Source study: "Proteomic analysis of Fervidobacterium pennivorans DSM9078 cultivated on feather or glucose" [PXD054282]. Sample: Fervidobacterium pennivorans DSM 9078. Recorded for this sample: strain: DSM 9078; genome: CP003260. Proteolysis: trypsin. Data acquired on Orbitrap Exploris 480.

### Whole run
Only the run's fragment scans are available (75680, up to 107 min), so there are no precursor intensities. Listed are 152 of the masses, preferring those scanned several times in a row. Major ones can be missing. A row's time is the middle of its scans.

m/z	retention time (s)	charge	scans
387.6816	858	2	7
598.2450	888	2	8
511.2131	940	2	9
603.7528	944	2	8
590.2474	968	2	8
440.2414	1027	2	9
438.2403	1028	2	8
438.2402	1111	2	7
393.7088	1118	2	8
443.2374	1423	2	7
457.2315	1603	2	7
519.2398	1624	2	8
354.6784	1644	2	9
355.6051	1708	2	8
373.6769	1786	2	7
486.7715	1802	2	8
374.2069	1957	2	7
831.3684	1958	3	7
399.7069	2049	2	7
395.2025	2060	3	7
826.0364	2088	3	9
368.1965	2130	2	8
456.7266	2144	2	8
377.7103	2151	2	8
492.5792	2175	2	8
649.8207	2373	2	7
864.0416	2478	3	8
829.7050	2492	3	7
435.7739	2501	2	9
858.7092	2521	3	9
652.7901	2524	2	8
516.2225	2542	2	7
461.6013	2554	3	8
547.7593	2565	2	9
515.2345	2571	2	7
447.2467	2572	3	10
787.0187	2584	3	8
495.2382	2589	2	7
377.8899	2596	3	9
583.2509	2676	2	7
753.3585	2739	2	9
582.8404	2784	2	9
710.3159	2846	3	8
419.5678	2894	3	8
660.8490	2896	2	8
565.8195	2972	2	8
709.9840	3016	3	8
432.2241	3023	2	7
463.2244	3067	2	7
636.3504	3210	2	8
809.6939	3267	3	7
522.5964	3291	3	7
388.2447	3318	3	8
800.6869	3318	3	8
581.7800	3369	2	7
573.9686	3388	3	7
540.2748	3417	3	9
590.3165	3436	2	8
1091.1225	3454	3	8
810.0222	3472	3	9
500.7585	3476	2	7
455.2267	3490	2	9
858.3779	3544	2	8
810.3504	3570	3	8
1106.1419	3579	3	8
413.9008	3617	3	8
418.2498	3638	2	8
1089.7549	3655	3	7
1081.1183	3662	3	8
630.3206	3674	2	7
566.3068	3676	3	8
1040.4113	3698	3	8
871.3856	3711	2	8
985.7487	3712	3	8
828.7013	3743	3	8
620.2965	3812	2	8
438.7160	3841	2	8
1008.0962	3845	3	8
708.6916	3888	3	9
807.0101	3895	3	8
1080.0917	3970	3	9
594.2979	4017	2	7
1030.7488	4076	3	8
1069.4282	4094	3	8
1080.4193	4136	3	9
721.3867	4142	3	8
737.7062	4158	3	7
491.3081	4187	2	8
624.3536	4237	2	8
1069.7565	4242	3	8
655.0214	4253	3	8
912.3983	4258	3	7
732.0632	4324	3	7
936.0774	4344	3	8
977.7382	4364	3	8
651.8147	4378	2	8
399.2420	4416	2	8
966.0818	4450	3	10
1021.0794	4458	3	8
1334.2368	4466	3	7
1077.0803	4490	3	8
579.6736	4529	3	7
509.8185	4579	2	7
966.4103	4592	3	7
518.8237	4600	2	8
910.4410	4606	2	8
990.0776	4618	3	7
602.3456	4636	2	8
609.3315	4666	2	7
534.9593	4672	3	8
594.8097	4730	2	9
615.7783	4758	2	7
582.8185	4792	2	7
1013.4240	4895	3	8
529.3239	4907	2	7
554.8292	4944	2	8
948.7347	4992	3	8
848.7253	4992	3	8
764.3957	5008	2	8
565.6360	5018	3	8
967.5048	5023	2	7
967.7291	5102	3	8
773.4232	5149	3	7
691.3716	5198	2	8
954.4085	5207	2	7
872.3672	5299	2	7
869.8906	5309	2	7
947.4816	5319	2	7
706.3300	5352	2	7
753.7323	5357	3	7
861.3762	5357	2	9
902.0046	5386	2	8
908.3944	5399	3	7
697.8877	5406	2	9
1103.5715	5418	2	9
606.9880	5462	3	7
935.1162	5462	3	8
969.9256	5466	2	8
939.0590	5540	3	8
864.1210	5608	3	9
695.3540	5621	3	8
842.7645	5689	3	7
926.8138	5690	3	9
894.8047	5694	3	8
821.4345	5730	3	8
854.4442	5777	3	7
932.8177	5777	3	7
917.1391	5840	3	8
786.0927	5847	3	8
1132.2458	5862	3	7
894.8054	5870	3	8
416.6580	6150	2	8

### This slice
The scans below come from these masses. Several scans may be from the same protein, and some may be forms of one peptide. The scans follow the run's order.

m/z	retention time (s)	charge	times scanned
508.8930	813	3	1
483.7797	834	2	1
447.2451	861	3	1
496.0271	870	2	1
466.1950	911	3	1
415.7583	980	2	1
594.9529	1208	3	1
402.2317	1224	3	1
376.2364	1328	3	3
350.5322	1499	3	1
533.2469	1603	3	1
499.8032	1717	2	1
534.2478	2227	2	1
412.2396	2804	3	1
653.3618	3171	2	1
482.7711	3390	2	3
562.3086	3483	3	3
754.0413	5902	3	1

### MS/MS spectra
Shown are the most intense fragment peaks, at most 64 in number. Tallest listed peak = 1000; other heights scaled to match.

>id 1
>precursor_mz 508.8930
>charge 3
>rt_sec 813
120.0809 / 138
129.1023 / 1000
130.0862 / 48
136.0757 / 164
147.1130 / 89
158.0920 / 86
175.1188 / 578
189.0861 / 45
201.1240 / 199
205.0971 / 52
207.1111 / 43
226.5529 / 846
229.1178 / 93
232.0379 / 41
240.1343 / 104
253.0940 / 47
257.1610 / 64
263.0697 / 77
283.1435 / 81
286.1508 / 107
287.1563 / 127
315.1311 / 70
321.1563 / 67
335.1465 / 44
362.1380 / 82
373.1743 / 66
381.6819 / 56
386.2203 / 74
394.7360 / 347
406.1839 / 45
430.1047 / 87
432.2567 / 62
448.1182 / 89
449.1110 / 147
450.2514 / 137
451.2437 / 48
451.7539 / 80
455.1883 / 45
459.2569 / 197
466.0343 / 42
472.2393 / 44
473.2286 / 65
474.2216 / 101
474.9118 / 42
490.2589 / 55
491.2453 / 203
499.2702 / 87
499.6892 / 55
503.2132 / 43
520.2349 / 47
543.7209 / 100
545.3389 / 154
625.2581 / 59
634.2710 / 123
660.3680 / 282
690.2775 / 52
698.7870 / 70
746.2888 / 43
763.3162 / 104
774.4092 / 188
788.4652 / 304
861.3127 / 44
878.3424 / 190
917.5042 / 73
Candidate sequences:
* KFYAHDENNAC[Carbamidomethyl]R 99%
From: Small ribosomal subunit protein uS17 (rpsQ, H9UD88)
Peak identities: imm(F) = 120.08 | imm(Y) = 136.08 | y(1)-NH3 = 158.09 | y(1) = 175.12 | y(2) = 335.15 | b(6)-NH3^2+ = 373.17 | b(6)^2+ = 381.68 | y(3) = 406.18 | y(8)-NH3^2+ = 499.69 | parent-NH3^3+ = 503.21 | y(4) = 520.23 | y(9)^2+ = 543.72 | y(10)^2+ = 625.26 | y(5) = 634.27 | y(11)-NH3^2+ = 690.28 | y(11)^2+ = 698.79 | y(6)-NH3 = 746.29 | y(6) = 763.32 | y(7)-NH3 = 861.31 | y(7) = 878.34

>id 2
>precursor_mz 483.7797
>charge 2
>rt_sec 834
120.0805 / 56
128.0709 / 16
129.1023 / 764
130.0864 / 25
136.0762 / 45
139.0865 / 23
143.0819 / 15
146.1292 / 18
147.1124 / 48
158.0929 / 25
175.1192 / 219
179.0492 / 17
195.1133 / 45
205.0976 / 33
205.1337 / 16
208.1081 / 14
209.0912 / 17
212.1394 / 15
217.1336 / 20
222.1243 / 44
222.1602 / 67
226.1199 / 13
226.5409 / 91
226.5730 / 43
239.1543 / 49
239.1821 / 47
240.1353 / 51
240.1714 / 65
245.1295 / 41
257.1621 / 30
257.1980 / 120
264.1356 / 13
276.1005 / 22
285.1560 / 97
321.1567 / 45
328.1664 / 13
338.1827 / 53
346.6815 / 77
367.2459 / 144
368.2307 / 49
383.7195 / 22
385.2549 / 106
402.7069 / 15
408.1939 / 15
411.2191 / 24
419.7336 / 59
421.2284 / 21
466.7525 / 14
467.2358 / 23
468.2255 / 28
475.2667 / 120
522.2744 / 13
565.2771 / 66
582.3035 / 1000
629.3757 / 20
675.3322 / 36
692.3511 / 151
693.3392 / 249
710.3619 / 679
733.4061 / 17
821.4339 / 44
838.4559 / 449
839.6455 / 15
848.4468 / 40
Candidate sequences:
* KKQPFYR 99%
From: Small ribosomal subunit protein bS16 (rpsP, H9UBZ0)
Peak identities: imm(F) = 120.08 | imm(Y) = 136.08 | y(1)-NH3 = 158.09 | y(1) = 175.12 | internal PF-CO = 217.13 | internal QP = 226.12 | b(2)-NH3 = 240.17 | internal PF = 245.13 | internal KQ = 257.16 | b(2) = 257.20 | y(2)-NH3 = 321.16 | y(2) = 338.18 | b(3)-H2O = 367.25 | b(3)-NH3 = 368.23 | b(3) = 385.25 | internal PFY = 408.19 | y(6)-NH3^2+ = 411.22 | y(6)^2+ = 419.73 | y(3)-NH3 = 468.23 | parent-NH3^2+ = 475.27 | y(4)-NH3 = 565.28 | y(4) = 582.30 | b(5) = 629.38 | y(5)-NH3 = 693.34 | y(5) = 710.36 | y(6)-NH3 = 821.43 | y(6) = 838.46

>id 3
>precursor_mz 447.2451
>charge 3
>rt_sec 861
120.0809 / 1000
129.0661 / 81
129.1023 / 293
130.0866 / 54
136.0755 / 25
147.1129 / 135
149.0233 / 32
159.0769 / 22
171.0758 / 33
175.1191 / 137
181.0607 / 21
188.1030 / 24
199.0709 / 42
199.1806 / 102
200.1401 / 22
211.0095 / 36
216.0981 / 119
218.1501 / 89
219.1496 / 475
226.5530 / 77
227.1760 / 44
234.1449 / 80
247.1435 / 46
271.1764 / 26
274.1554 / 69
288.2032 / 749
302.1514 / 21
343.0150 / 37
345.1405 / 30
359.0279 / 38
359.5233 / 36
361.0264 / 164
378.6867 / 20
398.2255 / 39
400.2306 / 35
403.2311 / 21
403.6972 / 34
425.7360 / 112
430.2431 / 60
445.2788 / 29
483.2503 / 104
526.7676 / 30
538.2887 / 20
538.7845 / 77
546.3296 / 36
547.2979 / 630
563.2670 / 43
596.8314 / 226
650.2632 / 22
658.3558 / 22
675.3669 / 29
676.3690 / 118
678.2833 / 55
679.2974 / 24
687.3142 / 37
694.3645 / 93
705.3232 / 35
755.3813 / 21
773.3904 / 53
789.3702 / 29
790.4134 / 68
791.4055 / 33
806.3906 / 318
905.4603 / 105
Candidate sequences:
* FVKDRPGHDLR 99%
From: dTDP-glucose 4,6-dehydratase (Ferpe_1106, H9UCG7)
Peak identities: imm(F) = 120.08 | y(1) = 175.12 | a(2) = 219.15 | b(2) = 247.14 | y(2)-NH3 = 271.18 | y(2) = 288.20 | y(10)^3+ = 398.23 | internal KDR = 400.23 | y(3) = 403.23 | y(7)^2+ = 425.74 | y(8)^2+ = 483.25 | b(9)^2+ = 526.77 | y(9)-H2O^2+ = 538.29 | y(9)-NH3^2+ = 538.78 | y(9)^2+ = 547.30 | y(10)^2+ = 596.83 | y(6) = 694.36

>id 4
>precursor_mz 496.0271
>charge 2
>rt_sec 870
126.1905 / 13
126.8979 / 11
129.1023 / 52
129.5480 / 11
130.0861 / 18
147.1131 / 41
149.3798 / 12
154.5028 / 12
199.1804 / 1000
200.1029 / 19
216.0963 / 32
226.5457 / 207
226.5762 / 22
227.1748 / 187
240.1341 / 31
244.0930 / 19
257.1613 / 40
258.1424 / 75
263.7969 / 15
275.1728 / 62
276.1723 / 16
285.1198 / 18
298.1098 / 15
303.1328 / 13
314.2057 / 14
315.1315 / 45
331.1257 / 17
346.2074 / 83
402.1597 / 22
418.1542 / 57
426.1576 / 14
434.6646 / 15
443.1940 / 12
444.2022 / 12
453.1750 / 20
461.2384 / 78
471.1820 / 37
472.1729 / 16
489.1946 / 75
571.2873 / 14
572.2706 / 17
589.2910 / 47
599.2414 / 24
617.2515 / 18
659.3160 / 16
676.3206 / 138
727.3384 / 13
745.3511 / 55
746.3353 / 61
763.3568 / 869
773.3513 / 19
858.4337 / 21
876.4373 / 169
Candidate sequences: unidentified
Part of the spectrum fits: IISSQDAQK, 2+, precursor 495.27. Ions: y(1) = 147.11 | b(2) = 227.17 | y(2) = 275.17 | b(3) = 314.21 | y(3) = 346.21 | y(4) = 461.24 | y(5) = 589.29 | y(7) = 763.36 | y(8) = 876.44

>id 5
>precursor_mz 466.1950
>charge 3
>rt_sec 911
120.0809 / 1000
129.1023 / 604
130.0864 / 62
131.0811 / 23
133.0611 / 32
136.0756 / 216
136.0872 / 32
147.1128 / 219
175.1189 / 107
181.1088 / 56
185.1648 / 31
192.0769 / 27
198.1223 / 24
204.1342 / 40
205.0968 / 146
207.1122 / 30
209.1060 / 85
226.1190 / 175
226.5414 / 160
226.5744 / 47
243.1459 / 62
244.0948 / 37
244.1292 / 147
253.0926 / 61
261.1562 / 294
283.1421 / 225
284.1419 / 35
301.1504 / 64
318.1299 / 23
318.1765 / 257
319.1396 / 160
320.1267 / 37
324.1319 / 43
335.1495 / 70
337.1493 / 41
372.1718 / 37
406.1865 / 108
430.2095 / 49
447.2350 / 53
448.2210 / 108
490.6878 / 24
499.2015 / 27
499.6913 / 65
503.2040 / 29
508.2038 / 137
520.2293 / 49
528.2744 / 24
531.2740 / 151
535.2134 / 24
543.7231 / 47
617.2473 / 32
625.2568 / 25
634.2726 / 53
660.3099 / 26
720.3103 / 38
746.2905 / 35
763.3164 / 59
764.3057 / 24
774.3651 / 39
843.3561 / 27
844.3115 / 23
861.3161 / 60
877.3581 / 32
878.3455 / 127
Compared with scan 1, the neutral mass is about 128.09 Da lighter. The peaks in common include scan 1's y(1), y(2), y(3), y(4), y(7), y(9)^2+ and y(10)^2+.
Candidate sequences:
* FYAHDENNAC[Carbamidomethyl]R 99%
From: Small ribosomal subunit protein uS17 (rpsQ, H9UD88)
Peak identities: imm(F) = 120.08 | imm(Y) = 136.08 | y(1) = 175.12 | internal EN = 244.09 | internal HD = 253.09 | a(2) = 283.14 | internal AHD = 324.13 | y(2) = 335.15 | y(3) = 406.19 | y(8)-H2O^2+ = 499.20 | y(8)-NH3^2+ = 499.69 | y(4)-NH3 = 503.20 | y(8)^2+ = 508.20 | y(4) = 520.23 | y(9)-NH3^2+ = 535.21 | y(9)^2+ = 543.72 | y(5)-NH3 = 617.25 | y(10)^2+ = 625.26 | y(6)-NH3 = 746.29 | y(7)-NH3 = 861.32 | y(7) = 878.35

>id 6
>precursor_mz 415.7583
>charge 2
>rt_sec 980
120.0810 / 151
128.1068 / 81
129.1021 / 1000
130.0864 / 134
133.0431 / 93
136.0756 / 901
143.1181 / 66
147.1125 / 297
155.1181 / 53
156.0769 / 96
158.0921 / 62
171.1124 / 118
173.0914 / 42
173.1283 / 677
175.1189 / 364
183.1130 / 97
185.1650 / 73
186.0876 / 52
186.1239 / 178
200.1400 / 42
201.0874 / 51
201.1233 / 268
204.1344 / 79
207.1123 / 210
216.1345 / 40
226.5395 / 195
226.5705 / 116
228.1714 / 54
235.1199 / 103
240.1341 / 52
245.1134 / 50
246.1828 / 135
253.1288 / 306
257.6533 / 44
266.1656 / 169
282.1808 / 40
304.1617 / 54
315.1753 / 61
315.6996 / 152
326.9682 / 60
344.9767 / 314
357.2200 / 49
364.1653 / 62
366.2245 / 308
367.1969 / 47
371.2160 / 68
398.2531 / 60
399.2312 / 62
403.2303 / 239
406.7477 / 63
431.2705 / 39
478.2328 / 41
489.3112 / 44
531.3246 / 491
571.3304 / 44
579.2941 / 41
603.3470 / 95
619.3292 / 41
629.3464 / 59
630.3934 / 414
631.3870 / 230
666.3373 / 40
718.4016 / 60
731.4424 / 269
Candidate sequences:
* VTVKVER 99%
From: Small ribosomal subunit protein uS17 (rpsQ, H9UD88)
Peak identities: y(1)-NH3 = 158.09 | a(2) = 173.13 | y(1) = 175.12 | b(2)-H2O = 183.11 | b(2) = 201.12 | y(4)-NH3^2+ = 257.65 | y(4)^2+ = 266.17 | b(3)-H2O = 282.18 | y(2) = 304.16 | y(5)^2+ = 315.70 | y(6)-H2O^2+ = 357.22 | y(6)^2+ = 366.22 | y(3) = 403.23 | y(4) = 531.32 | y(5) = 630.39 | y(6) = 731.44

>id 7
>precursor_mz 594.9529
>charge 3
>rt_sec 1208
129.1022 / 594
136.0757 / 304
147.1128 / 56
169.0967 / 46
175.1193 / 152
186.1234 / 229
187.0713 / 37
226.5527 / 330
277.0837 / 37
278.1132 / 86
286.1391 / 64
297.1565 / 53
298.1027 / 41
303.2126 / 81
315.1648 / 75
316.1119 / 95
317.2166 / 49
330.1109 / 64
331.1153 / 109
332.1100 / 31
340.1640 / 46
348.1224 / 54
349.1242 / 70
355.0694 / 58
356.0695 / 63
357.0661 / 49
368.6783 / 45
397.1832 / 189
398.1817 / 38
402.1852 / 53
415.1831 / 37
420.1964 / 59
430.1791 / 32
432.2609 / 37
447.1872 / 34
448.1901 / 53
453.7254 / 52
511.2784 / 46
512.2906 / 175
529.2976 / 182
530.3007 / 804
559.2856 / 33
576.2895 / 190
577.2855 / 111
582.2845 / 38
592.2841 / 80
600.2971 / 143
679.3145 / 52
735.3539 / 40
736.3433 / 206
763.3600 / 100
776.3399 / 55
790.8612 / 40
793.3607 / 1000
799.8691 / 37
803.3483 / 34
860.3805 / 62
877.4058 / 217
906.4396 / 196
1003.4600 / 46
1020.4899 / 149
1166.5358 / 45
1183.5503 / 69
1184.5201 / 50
Candidate sequences:
* GKEGEVYNIGGSC[Carbamidomethyl]EKR 99%
From: dTDP-glucose 4,6-dehydratase (Ferpe_1106, H9UCG7)
Peak identities: imm(Y) = 136.08 | b(2)-NH3 = 169.10 | y(1) = 175.12 | b(2) = 186.12 | internal EG = 187.07 | internal YN = 278.11 | internal GEV = 286.14 | b(3)-H2O = 297.16 | internal EGE-H2O = 298.10 | y(2) = 303.21 | b(3) = 315.16 | internal EGE = 316.11 | y(5)^2+ = 340.16 | y(6)^2+ = 368.68 | y(7)^2+ = 397.18 | internal EGEV = 415.18 | y(3) = 432.26 | y(8)^2+ = 453.73 | b(6)-H2O = 582.28 | y(4) = 592.28 | b(6) = 600.30 | y(5) = 679.31 | y(6) = 736.34 | b(7) = 763.36 | y(7)-NH3 = 776.34 | y(14)-NH3^2+ = 790.86 | y(7) = 793.36 | b(8)-NH3 = 860.38 | b(8) = 877.41 | y(8) = 906.44 | y(9)-NH3 = 1003.46 | y(9) = 1020.49 | y(10)-NH3 = 1166.54 | y(10) = 1183.55

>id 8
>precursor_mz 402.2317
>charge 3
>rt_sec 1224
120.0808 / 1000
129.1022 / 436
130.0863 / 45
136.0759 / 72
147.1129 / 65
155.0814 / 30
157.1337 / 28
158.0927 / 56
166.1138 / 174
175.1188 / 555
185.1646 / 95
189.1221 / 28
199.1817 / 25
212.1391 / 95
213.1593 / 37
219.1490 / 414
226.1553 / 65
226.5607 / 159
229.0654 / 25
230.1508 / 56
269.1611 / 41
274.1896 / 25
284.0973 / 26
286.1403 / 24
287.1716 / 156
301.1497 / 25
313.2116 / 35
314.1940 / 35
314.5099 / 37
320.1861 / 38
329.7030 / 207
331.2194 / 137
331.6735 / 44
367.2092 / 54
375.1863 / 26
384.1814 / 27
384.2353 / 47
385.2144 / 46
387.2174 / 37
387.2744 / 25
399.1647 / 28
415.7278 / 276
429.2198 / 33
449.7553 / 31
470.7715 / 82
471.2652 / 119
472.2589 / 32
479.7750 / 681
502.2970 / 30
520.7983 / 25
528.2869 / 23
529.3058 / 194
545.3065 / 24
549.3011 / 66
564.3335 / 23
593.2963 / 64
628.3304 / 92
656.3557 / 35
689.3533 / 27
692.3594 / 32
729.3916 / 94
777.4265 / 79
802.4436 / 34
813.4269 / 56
Candidate sequences:
* FVKGDIVDRR 99%
From: dTDP-glucose 4,6-dehydratase (Ferpe_1106, H9UCG7)
Peak identities: imm(F) = 120.08 | y(1)-NH3 = 158.09 | y(2)^2+ = 166.11 | y(1) = 175.12 | internal IV-CO = 185.16 | internal IV = 213.16 | a(2) = 219.15 | internal GDI = 286.14 | internal KGD = 301.15 | y(2)-H2O = 313.21 | y(2)-NH3 = 314.19 | y(8)^3+ = 320.19 | y(5)^2+ = 329.70 | y(2) = 331.22 | y(6)^2+ = 387.22 | y(7)^2+ = 415.73 | y(3)-NH3 = 429.22 | y(8)-H2O^2+ = 470.77 | y(8)-NH3^2+ = 471.27 | y(8)^2+ = 479.78 | y(9)-NH3^2+ = 520.80 | y(4)-NH3 = 528.29 | y(9)^2+ = 529.31 | y(7)-NH3 = 813.43

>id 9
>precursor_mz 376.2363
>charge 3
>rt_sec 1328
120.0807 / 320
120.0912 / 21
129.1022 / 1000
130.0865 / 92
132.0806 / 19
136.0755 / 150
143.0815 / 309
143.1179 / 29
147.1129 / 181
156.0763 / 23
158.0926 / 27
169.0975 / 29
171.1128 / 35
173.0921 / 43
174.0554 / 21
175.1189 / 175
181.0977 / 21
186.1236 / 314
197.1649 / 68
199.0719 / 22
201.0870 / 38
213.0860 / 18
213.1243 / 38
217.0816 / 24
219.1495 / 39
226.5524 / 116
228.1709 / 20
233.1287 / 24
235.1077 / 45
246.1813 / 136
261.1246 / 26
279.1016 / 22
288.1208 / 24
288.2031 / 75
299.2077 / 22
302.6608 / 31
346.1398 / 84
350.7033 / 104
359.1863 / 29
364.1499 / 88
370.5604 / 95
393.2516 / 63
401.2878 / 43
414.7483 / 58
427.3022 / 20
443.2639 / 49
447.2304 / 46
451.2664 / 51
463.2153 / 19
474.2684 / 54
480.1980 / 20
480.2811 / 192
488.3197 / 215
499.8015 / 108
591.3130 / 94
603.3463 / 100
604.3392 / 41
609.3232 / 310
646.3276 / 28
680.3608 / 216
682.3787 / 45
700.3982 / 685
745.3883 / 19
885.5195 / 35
Candidate sequences:
* KLGKPDSLIR 99%
From: dTDP-glucose 4,6-dehydratase (Ferpe_1106, H9UCG7)
Peak identities: y(1)-NH3 = 158.09 | y(1) = 175.12 | y(2) = 288.20 | b(3) = 299.21 | y(6)^2+ = 350.70 | parent-NH3^3+ = 370.56 | y(3) = 401.29 | y(7)^2+ = 414.75 | b(4) = 427.30 | y(8)^2+ = 443.26 | y(4) = 488.32 | y(9)^2+ = 499.80 | y(5) = 603.35 | y(6) = 700.40 | y(8) = 885.52

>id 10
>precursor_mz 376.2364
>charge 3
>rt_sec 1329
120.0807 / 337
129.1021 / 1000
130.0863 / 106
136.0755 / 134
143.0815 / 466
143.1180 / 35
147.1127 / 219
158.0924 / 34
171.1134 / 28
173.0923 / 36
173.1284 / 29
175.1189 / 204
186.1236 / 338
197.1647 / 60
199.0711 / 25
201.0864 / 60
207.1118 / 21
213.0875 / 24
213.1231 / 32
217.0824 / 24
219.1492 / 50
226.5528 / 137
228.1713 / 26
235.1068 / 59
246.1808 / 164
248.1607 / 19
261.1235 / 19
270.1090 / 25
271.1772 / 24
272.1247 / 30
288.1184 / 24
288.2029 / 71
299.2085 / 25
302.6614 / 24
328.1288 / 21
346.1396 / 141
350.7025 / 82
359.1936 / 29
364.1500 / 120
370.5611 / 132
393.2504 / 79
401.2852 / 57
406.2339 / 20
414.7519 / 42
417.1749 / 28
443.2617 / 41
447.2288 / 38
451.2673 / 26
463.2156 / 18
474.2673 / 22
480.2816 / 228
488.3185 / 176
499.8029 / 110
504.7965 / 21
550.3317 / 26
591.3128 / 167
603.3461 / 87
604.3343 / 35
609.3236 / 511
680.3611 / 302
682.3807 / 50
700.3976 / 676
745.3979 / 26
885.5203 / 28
The same precursor as scan 9 and at about the same time. Shared peaks include scan 9's y(4), y(5), y(6), y(6)^2+, y(7)^2+, y(8), y(8)^2+ and y(9)^2+.
Candidate sequences:
* KLGKPDSLIR 99%
From: dTDP-glucose 4,6-dehydratase (Ferpe_1106, H9UCG7)
Peak identities: y(1)-NH3 = 158.09 | y(1) = 175.12 | y(2)-NH3 = 271.18 | y(2) = 288.20 | b(3) = 299.21 | y(6)^2+ = 350.70 | parent-NH3^3+ = 370.56 | y(3) = 401.29 | y(7)-NH3^2+ = 406.23 | y(7)^2+ = 414.75 | y(8)^2+ = 443.26 | y(4) = 488.32 | y(9)^2+ = 499.80 | y(5) = 603.35 | y(6) = 700.40 | y(8) = 885.52

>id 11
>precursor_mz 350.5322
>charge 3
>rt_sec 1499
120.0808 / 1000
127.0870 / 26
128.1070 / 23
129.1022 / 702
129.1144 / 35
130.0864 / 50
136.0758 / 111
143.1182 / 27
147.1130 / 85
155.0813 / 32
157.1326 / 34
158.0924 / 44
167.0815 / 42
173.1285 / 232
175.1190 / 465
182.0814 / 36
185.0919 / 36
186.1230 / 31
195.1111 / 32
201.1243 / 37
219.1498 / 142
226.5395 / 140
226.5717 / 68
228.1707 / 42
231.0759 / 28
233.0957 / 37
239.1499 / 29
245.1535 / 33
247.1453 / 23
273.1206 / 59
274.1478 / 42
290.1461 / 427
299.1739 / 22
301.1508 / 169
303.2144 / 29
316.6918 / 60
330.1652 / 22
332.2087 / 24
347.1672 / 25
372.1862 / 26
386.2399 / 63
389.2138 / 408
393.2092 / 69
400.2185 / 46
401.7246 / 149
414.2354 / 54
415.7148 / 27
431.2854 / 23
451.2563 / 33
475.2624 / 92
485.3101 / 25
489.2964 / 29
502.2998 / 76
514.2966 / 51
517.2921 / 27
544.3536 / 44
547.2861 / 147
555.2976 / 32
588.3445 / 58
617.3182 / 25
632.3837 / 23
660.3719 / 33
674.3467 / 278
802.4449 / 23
Candidate sequences:
* FVKGDIVDR isolated at M+1 99%
From: dTDP-glucose 4,6-dehydratase (Ferpe_1106, H9UCG7)
Peak identities: imm(F) = 120.08 | imm(R) = 129.11 | y(1)-NH3 = 158.09 | y(1) = 175.12 | internal KG = 186.12 | y(3)^2+ = 195.11 | a(2) = 219.15 | internal VK = 228.17 | b(2) = 247.15 | y(2)-NH3 = 273.12 | b(5)^2+ = 274.15 | y(2) = 290.15 | internal KGD = 301.15 | y(3)-NH3 = 372.19 | y(3) = 389.21 | y(7)-NH3^2+ = 393.21 | internal VKGD = 400.22 | y(7)^2+ = 401.72 | internal KGDI = 414.24 | y(8)^2+ = 451.26 | y(4) = 502.30 | b(5) = 547.29 | b(6) = 660.37 | y(6) = 674.35 | y(7) = 802.44

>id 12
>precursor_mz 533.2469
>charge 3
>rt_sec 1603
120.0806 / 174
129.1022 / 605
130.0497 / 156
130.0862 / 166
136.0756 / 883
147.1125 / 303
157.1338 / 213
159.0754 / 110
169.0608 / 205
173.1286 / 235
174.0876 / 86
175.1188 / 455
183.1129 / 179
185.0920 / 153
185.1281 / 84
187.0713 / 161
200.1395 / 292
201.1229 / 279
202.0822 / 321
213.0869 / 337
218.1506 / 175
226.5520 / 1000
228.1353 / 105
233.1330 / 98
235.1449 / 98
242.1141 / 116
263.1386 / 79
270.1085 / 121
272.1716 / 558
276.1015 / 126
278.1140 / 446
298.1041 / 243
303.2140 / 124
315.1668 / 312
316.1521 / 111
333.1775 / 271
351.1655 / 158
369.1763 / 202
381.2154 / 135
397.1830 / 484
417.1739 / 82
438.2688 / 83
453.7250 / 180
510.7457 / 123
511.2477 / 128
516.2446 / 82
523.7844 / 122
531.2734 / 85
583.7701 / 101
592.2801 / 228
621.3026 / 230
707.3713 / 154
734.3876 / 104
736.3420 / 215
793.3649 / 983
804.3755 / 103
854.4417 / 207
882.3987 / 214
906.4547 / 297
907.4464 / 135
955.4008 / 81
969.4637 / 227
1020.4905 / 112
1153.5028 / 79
Against scan 7, this peptide measures about 185.12 Da lighter. Shared peaks include scan 7's y(2), y(4), y(6), y(7), y(7)^2+, y(8), y(8)^2+ and y(9).
Candidate sequences:
* EGEVYNIGGSC[Carbamidomethyl]EKR 99%
From: dTDP-glucose 4,6-dehydratase (Ferpe_1106, H9UCG7)
Peak identities: imm(Y) = 136.08 | a(2) = 159.08 | b(2)-H2O = 169.06 | y(1) = 175.12 | b(2) = 187.07 | internal GGS = 202.08 | internal IGG = 228.14 | b(3)-H2O = 298.10 | y(2) = 303.21 | internal IGGS = 315.17 | y(7)^2+ = 397.18 | y(8)^2+ = 453.73 | y(9)^2+ = 510.75 | y(9)^2+ isotope = 511.25 | y(10)-NH3^2+ = 583.77 | y(4) = 592.28 | y(6) = 736.34 | y(7) = 793.36 | y(8) = 906.45 | y(9) = 1020.49

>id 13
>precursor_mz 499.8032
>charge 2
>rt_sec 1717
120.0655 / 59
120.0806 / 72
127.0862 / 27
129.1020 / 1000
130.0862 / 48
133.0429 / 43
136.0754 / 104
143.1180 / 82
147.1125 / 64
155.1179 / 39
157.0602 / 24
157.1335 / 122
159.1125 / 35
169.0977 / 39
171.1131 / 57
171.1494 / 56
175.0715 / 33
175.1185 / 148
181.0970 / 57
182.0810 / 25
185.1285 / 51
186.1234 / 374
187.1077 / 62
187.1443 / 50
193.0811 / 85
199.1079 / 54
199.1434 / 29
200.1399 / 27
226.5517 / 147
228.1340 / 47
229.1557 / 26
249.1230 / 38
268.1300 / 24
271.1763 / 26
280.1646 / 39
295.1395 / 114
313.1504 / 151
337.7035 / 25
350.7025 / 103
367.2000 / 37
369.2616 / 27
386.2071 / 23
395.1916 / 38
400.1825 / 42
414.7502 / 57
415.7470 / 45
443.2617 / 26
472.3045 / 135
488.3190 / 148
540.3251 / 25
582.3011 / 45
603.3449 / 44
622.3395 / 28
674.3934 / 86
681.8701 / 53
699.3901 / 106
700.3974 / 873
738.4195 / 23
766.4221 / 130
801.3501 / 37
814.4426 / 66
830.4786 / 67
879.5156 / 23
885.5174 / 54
Against scan 9, the neutral mass is about 128.10 Da lighter. Shared peaks include that scan's y(1), y(4), y(5), y(6), y(6)^2+, y(7)^2+, y(8) and y(8)^2+. Shifted by that mass: scan 9's b(3) to 171.11 (b(2) here).
Candidate sequences:
* LGKPDSLIR 99%
From: dTDP-glucose 4,6-dehydratase (Ferpe_1106, H9UCG7)
Peak identities: a(2) = 143.12 | b(2) = 171.11 | y(1) = 175.12 | y(2)-NH3 = 271.18 | y(6)^2+ = 350.70 | y(7)^2+ = 414.75 | y(8)^2+ = 443.26 | y(4) = 488.32 | y(5) = 603.34 | y(6) = 700.40 | y(8) = 885.52

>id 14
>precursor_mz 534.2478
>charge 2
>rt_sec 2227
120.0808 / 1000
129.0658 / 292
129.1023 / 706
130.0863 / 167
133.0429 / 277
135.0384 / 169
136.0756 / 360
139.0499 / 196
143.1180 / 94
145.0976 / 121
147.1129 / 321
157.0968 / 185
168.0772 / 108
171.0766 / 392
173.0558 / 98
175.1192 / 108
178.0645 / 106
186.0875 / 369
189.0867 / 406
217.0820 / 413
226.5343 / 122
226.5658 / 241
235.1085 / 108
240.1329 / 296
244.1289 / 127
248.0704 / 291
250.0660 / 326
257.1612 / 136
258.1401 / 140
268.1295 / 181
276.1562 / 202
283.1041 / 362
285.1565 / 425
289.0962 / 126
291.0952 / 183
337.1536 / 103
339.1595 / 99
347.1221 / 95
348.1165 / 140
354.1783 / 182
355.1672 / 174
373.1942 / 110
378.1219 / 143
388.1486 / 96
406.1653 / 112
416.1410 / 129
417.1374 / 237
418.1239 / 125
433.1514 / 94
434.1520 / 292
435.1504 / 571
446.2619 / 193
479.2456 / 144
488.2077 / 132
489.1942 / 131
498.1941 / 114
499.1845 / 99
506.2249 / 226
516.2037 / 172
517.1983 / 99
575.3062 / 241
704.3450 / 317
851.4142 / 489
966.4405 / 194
Candidate sequences:
* TDFEEGIEK 99%
From: dTDP-glucose 4,6-dehydratase (Ferpe_1106, H9UCG7)
Peak identities: imm(F) = 120.08 | y(1)-H2O = 129.10 | y(1)-NH3 = 130.09 | y(1) = 147.11 | a(2) = 189.09 | b(2) = 217.08 | y(2) = 276.16 | y(4) = 446.26 | y(5) = 575.31 | y(6) = 704.35 | y(7) = 851.41 | y(8) = 966.44

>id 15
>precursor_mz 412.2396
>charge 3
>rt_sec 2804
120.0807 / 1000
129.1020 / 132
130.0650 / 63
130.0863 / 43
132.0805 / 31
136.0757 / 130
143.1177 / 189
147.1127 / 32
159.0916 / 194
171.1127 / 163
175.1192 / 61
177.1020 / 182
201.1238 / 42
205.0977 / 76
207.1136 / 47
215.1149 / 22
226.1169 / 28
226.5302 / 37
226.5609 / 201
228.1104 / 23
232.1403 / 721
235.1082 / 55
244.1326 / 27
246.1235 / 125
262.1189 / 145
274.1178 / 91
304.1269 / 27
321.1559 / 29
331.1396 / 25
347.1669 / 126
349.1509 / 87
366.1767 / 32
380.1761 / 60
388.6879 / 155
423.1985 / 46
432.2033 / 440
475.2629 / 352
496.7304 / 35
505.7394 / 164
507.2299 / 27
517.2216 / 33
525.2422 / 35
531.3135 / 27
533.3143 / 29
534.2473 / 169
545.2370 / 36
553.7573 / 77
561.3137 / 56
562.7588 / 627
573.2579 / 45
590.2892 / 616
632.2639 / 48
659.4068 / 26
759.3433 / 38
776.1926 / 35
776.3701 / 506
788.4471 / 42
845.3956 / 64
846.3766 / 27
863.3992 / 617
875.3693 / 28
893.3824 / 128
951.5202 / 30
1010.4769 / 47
Candidate sequences:
* LGLYEKLEAAK 90%
From: Small ribosomal subunit protein bS16 (rpsP, H9UBZ0)
Peak identities: y(1)-H2O = 129.10 | y(1)-NH3 = 130.09 | imm(Y) = 136.08 | a(2) = 143.12 | y(1) = 147.11 | b(2) = 171.11 | y(2)-NH3 = 201.12 | y(5) = 531.31 | y(10)^2+ = 561.31 | y(6) = 659.41 | y(7) = 788.45 | y(8) = 951.52

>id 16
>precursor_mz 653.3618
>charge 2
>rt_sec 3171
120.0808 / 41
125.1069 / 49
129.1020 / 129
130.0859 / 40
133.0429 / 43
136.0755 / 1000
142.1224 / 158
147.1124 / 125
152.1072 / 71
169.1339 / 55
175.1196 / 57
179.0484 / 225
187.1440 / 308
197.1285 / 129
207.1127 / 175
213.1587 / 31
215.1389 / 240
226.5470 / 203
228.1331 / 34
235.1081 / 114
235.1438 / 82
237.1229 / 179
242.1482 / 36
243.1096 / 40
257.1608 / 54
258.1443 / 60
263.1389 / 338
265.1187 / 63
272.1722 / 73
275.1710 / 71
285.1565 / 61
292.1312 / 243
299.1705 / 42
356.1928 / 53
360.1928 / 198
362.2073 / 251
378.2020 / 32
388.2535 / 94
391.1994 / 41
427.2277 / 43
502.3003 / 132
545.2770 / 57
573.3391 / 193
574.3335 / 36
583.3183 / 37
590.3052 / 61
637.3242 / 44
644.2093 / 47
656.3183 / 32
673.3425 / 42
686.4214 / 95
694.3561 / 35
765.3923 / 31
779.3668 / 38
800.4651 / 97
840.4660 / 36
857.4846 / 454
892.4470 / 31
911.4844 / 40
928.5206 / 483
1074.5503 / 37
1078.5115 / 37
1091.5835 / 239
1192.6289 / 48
Candidate sequences:
* LTYAGNLANLQK 99%
From: dTDP-glucose 4,6-dehydratase (Ferpe_1106, H9UCG7)
Peak identities: y(1)-H2O = 129.10 | y(1)-NH3 = 130.09 | imm(Y) = 136.08 | y(1) = 147.11 | a(2) = 187.14 | b(2)-H2O = 197.13 | internal YA-CO = 207.11 | b(2) = 215.14 | internal YA = 235.11 | internal TY-CO = 237.12 | internal LQ = 242.15 | internal AGN = 243.11 | y(2)-H2O = 257.16 | y(2)-NH3 = 258.14 | internal TY = 265.12 | y(2) = 275.17 | internal YAG = 292.13 | internal NLA = 299.17 | internal NLQ = 356.19 | b(3)-H2O = 360.19 | b(3) = 378.20 | y(3) = 388.25 | internal ANLQ = 427.23 | y(4) = 502.30 | y(5) = 573.34 | y(6) = 686.42 | y(7) = 800.47 | y(8)-NH3 = 840.47 | y(8) = 857.48 | y(9)-NH3 = 911.48 | y(9) = 928.52 | y(10)-NH3 = 1074.55 | y(10) = 1091.58 | y(11) = 1192.63
Further peaks fit a co-eluting peptide: LNGEIFVNDER, 2+, precursor 653.33. Ions: y(1) = 175.12 | b(2) = 228.13 | b(3) = 285.16 | y(6) = 779.37 | y(7) = 892.45 | y(9) = 1078.51

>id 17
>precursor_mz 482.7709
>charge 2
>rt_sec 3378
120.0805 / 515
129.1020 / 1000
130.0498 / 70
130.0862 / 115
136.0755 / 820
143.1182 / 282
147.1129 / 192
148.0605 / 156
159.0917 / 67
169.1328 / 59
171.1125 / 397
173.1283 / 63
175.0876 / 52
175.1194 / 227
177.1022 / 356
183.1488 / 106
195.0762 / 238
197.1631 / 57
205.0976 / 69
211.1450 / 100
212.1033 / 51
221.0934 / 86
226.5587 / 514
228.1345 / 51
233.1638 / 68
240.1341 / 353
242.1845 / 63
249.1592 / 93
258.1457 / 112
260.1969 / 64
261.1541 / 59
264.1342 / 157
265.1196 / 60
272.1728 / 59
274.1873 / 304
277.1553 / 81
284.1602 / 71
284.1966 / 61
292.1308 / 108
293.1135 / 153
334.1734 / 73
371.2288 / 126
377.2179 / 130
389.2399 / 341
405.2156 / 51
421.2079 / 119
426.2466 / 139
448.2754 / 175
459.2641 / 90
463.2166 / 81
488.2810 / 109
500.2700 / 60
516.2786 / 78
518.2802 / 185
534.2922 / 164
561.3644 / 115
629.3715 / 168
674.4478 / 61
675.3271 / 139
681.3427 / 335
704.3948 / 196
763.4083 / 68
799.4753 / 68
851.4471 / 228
Compared with scan 15, this peptide measures about 270.17 Da lighter. Recurring here: that scan's b(2). Moved by the same mass: scan 15's y(6) to 389.24 (y(3) here), y(7) to 518.28 (y(4) here), y(8) to 681.34 (y(5) here).
Candidate sequences:
* LGLYEKLE 99%
From: Small ribosomal subunit protein bS16 (rpsP, H9UBZ0)
Peak identities: y(1)-H2O = 130.05 | imm(Y) = 136.08 | a(2) = 143.12 | y(1) = 148.06 | b(2) = 171.11 | b(3) = 284.20 | internal GLY = 334.17 | y(3)-H2O = 371.23 | y(3) = 389.24 | internal YEK = 421.21 | internal GLYE = 463.22 | y(4)-H2O = 500.27 | y(4) = 518.28 | internal LYEK = 534.29 | y(5) = 681.34 | b(6) = 704.39 | b(7)-H2O = 799.48 | y(7) = 851.45

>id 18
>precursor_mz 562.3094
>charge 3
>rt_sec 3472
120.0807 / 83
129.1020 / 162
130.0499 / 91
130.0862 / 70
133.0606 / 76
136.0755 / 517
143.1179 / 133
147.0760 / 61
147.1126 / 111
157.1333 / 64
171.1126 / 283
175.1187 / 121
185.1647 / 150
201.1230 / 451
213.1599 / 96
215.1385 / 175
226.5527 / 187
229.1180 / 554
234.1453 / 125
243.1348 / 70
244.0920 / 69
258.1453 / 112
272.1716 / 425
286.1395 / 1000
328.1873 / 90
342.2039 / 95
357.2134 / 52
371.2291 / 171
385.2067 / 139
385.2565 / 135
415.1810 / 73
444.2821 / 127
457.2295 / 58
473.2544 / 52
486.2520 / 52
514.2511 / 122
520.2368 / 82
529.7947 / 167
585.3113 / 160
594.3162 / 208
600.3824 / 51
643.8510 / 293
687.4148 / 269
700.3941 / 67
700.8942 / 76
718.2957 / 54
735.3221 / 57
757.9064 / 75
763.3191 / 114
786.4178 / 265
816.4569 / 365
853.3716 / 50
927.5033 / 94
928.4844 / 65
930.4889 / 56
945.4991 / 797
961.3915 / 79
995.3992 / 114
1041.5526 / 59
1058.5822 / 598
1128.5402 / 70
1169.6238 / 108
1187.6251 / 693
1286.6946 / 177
Candidate sequences:
* IGDIVEIEESRPLSK 99%
From: Small ribosomal subunit protein uS17 (rpsQ, H9UD88)
Peak identities: y(1)-H2O = 129.10 | y(1)-NH3 = 130.09 | a(2) = 143.12 | y(1) = 147.11 | b(2) = 171.11 | internal IV-CO = 185.16 | internal LS = 201.12 | internal IV = 213.16 | internal EI-CO = 215.14 | internal DI = 229.12 | y(2) = 234.15 | internal EI = 243.13 | a(3) = 258.15 | b(3) = 286.14 | internal DIV = 328.19 | internal IVE = 342.20 | internal GDIV = 385.21 | y(4) = 444.28 | internal DIVE = 457.23 | y(8)^2+ = 473.25 | y(9)^2+ = 529.79 | y(10)-H2O^2+ = 585.31 | y(10)^2+ = 594.32 | y(5) = 600.38 | y(11)^2+ = 643.85 | y(6) = 687.41 | y(12)^2+ = 700.39 | y(12)^2+ isotope = 700.89 | y(13)^2+ = 757.91 | y(14)^2+ = 786.42 | y(7) = 816.46 | y(8) = 945.50 | y(9)-NH3 = 1041.55 | y(9) = 1058.58 | y(10)-H2O = 1169.62 | y(10) = 1187.63 | y(11) = 1286.69

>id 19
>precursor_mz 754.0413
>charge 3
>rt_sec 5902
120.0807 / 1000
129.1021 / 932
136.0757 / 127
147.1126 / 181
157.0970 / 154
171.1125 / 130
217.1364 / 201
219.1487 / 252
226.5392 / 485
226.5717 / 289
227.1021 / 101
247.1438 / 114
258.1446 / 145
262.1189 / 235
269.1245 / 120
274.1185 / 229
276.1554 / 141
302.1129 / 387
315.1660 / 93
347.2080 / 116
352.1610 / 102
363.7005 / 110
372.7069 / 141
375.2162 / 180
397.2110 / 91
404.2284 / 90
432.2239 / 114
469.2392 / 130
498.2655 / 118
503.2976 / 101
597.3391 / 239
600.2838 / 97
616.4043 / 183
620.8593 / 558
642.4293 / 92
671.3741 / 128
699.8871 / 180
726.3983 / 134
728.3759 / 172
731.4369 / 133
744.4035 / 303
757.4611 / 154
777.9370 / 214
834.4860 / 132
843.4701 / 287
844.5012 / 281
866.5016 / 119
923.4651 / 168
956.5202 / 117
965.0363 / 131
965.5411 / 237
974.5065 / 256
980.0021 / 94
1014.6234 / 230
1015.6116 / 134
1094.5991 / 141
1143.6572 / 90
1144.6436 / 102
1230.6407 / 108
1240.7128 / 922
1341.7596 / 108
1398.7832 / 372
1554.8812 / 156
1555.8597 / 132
Candidate sequences:
* DWIYVTDHC[Carbamidomethyl]EAIDIILQR 90%
From: dTDP-glucose 4,6-dehydratase (Ferpe_1106, H9UCG7)
Peak identities: imm(Y) = 136.08 | a(2) = 274.12 | b(2) = 302.11 | y(5) = 642.43 | y(6) = 757.46 | y(15)^2+ = 923.47 | y(16)^2+ = 980.00 | y(10) = 1230.64

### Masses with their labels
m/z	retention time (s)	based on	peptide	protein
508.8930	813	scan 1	KFYAHDENNAC[Carbamidomethyl]R	rpsQ
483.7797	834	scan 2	KKQPFYR	rpsP
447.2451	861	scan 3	FVKDRPGHDLR	dTDP-glucose 4,6-dehydratase (H9UCG7)
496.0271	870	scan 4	not assigned	-
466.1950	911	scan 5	FYAHDENNAC[Carbamidomethyl]R	rpsQ
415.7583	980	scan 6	VTVKVER	rpsQ
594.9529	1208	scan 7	GKEGEVYNIGGSC[Carbamidomethyl]EKR	dTDP-glucose 4,6-dehydratase (H9UCG7)
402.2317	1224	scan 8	FVKGDIVDRR	dTDP-glucose 4,6-dehydratase (H9UCG7)
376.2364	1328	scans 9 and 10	KLGKPDSLIR	dTDP-glucose 4,6-dehydratase (H9UCG7)
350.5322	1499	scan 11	FVKGDIVDR isolated at M+1	dTDP-glucose 4,6-dehydratase (H9UCG7)
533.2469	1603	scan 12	EGEVYNIGGSC[Carbamidomethyl]EKR	dTDP-glucose 4,6-dehydratase (H9UCG7)
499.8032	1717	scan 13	LGKPDSLIR	dTDP-glucose 4,6-dehydratase (H9UCG7)
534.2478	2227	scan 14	TDFEEGIEK	dTDP-glucose 4,6-dehydratase (H9UCG7)
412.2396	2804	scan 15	LGLYEKLEAAK	rpsP
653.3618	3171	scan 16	LTYAGNLANLQK	dTDP-glucose 4,6-dehydratase (H9UCG7)
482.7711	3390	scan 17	LGLYEKLE	rpsP
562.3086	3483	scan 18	IGDIVEIEESRPLSK	rpsQ
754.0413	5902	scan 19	DWIYVTDHC[Carbamidomethyl]EAIDIILQR	dTDP-glucose 4,6-dehydratase (H9UCG7)

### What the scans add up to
- Scans 1, 5, 6 and 18: 4 peptides of Small ribosomal subunit protein uS17 (rpsQ, H9UD88). These scans cover residues 19-25 and 41-67 of its 102 residues.
- Scans 2, 15 and 17: 3 peptides of Small ribosomal subunit protein bS16 (rpsP, H9UBZ0). These scans cover residues 12-18 and 76-86 of its 91 residues.
- Scans 3, 7, 8, 9, 10, 11, 12, 13, 14, 16 and 19: 10 peptides of dTDP-glucose 4,6-dehydratase (Ferpe_1106, H9UCG7). These scans cover residues 35-46, 55-64, 218-251, 262-282 and 300-308 of its 348 residues.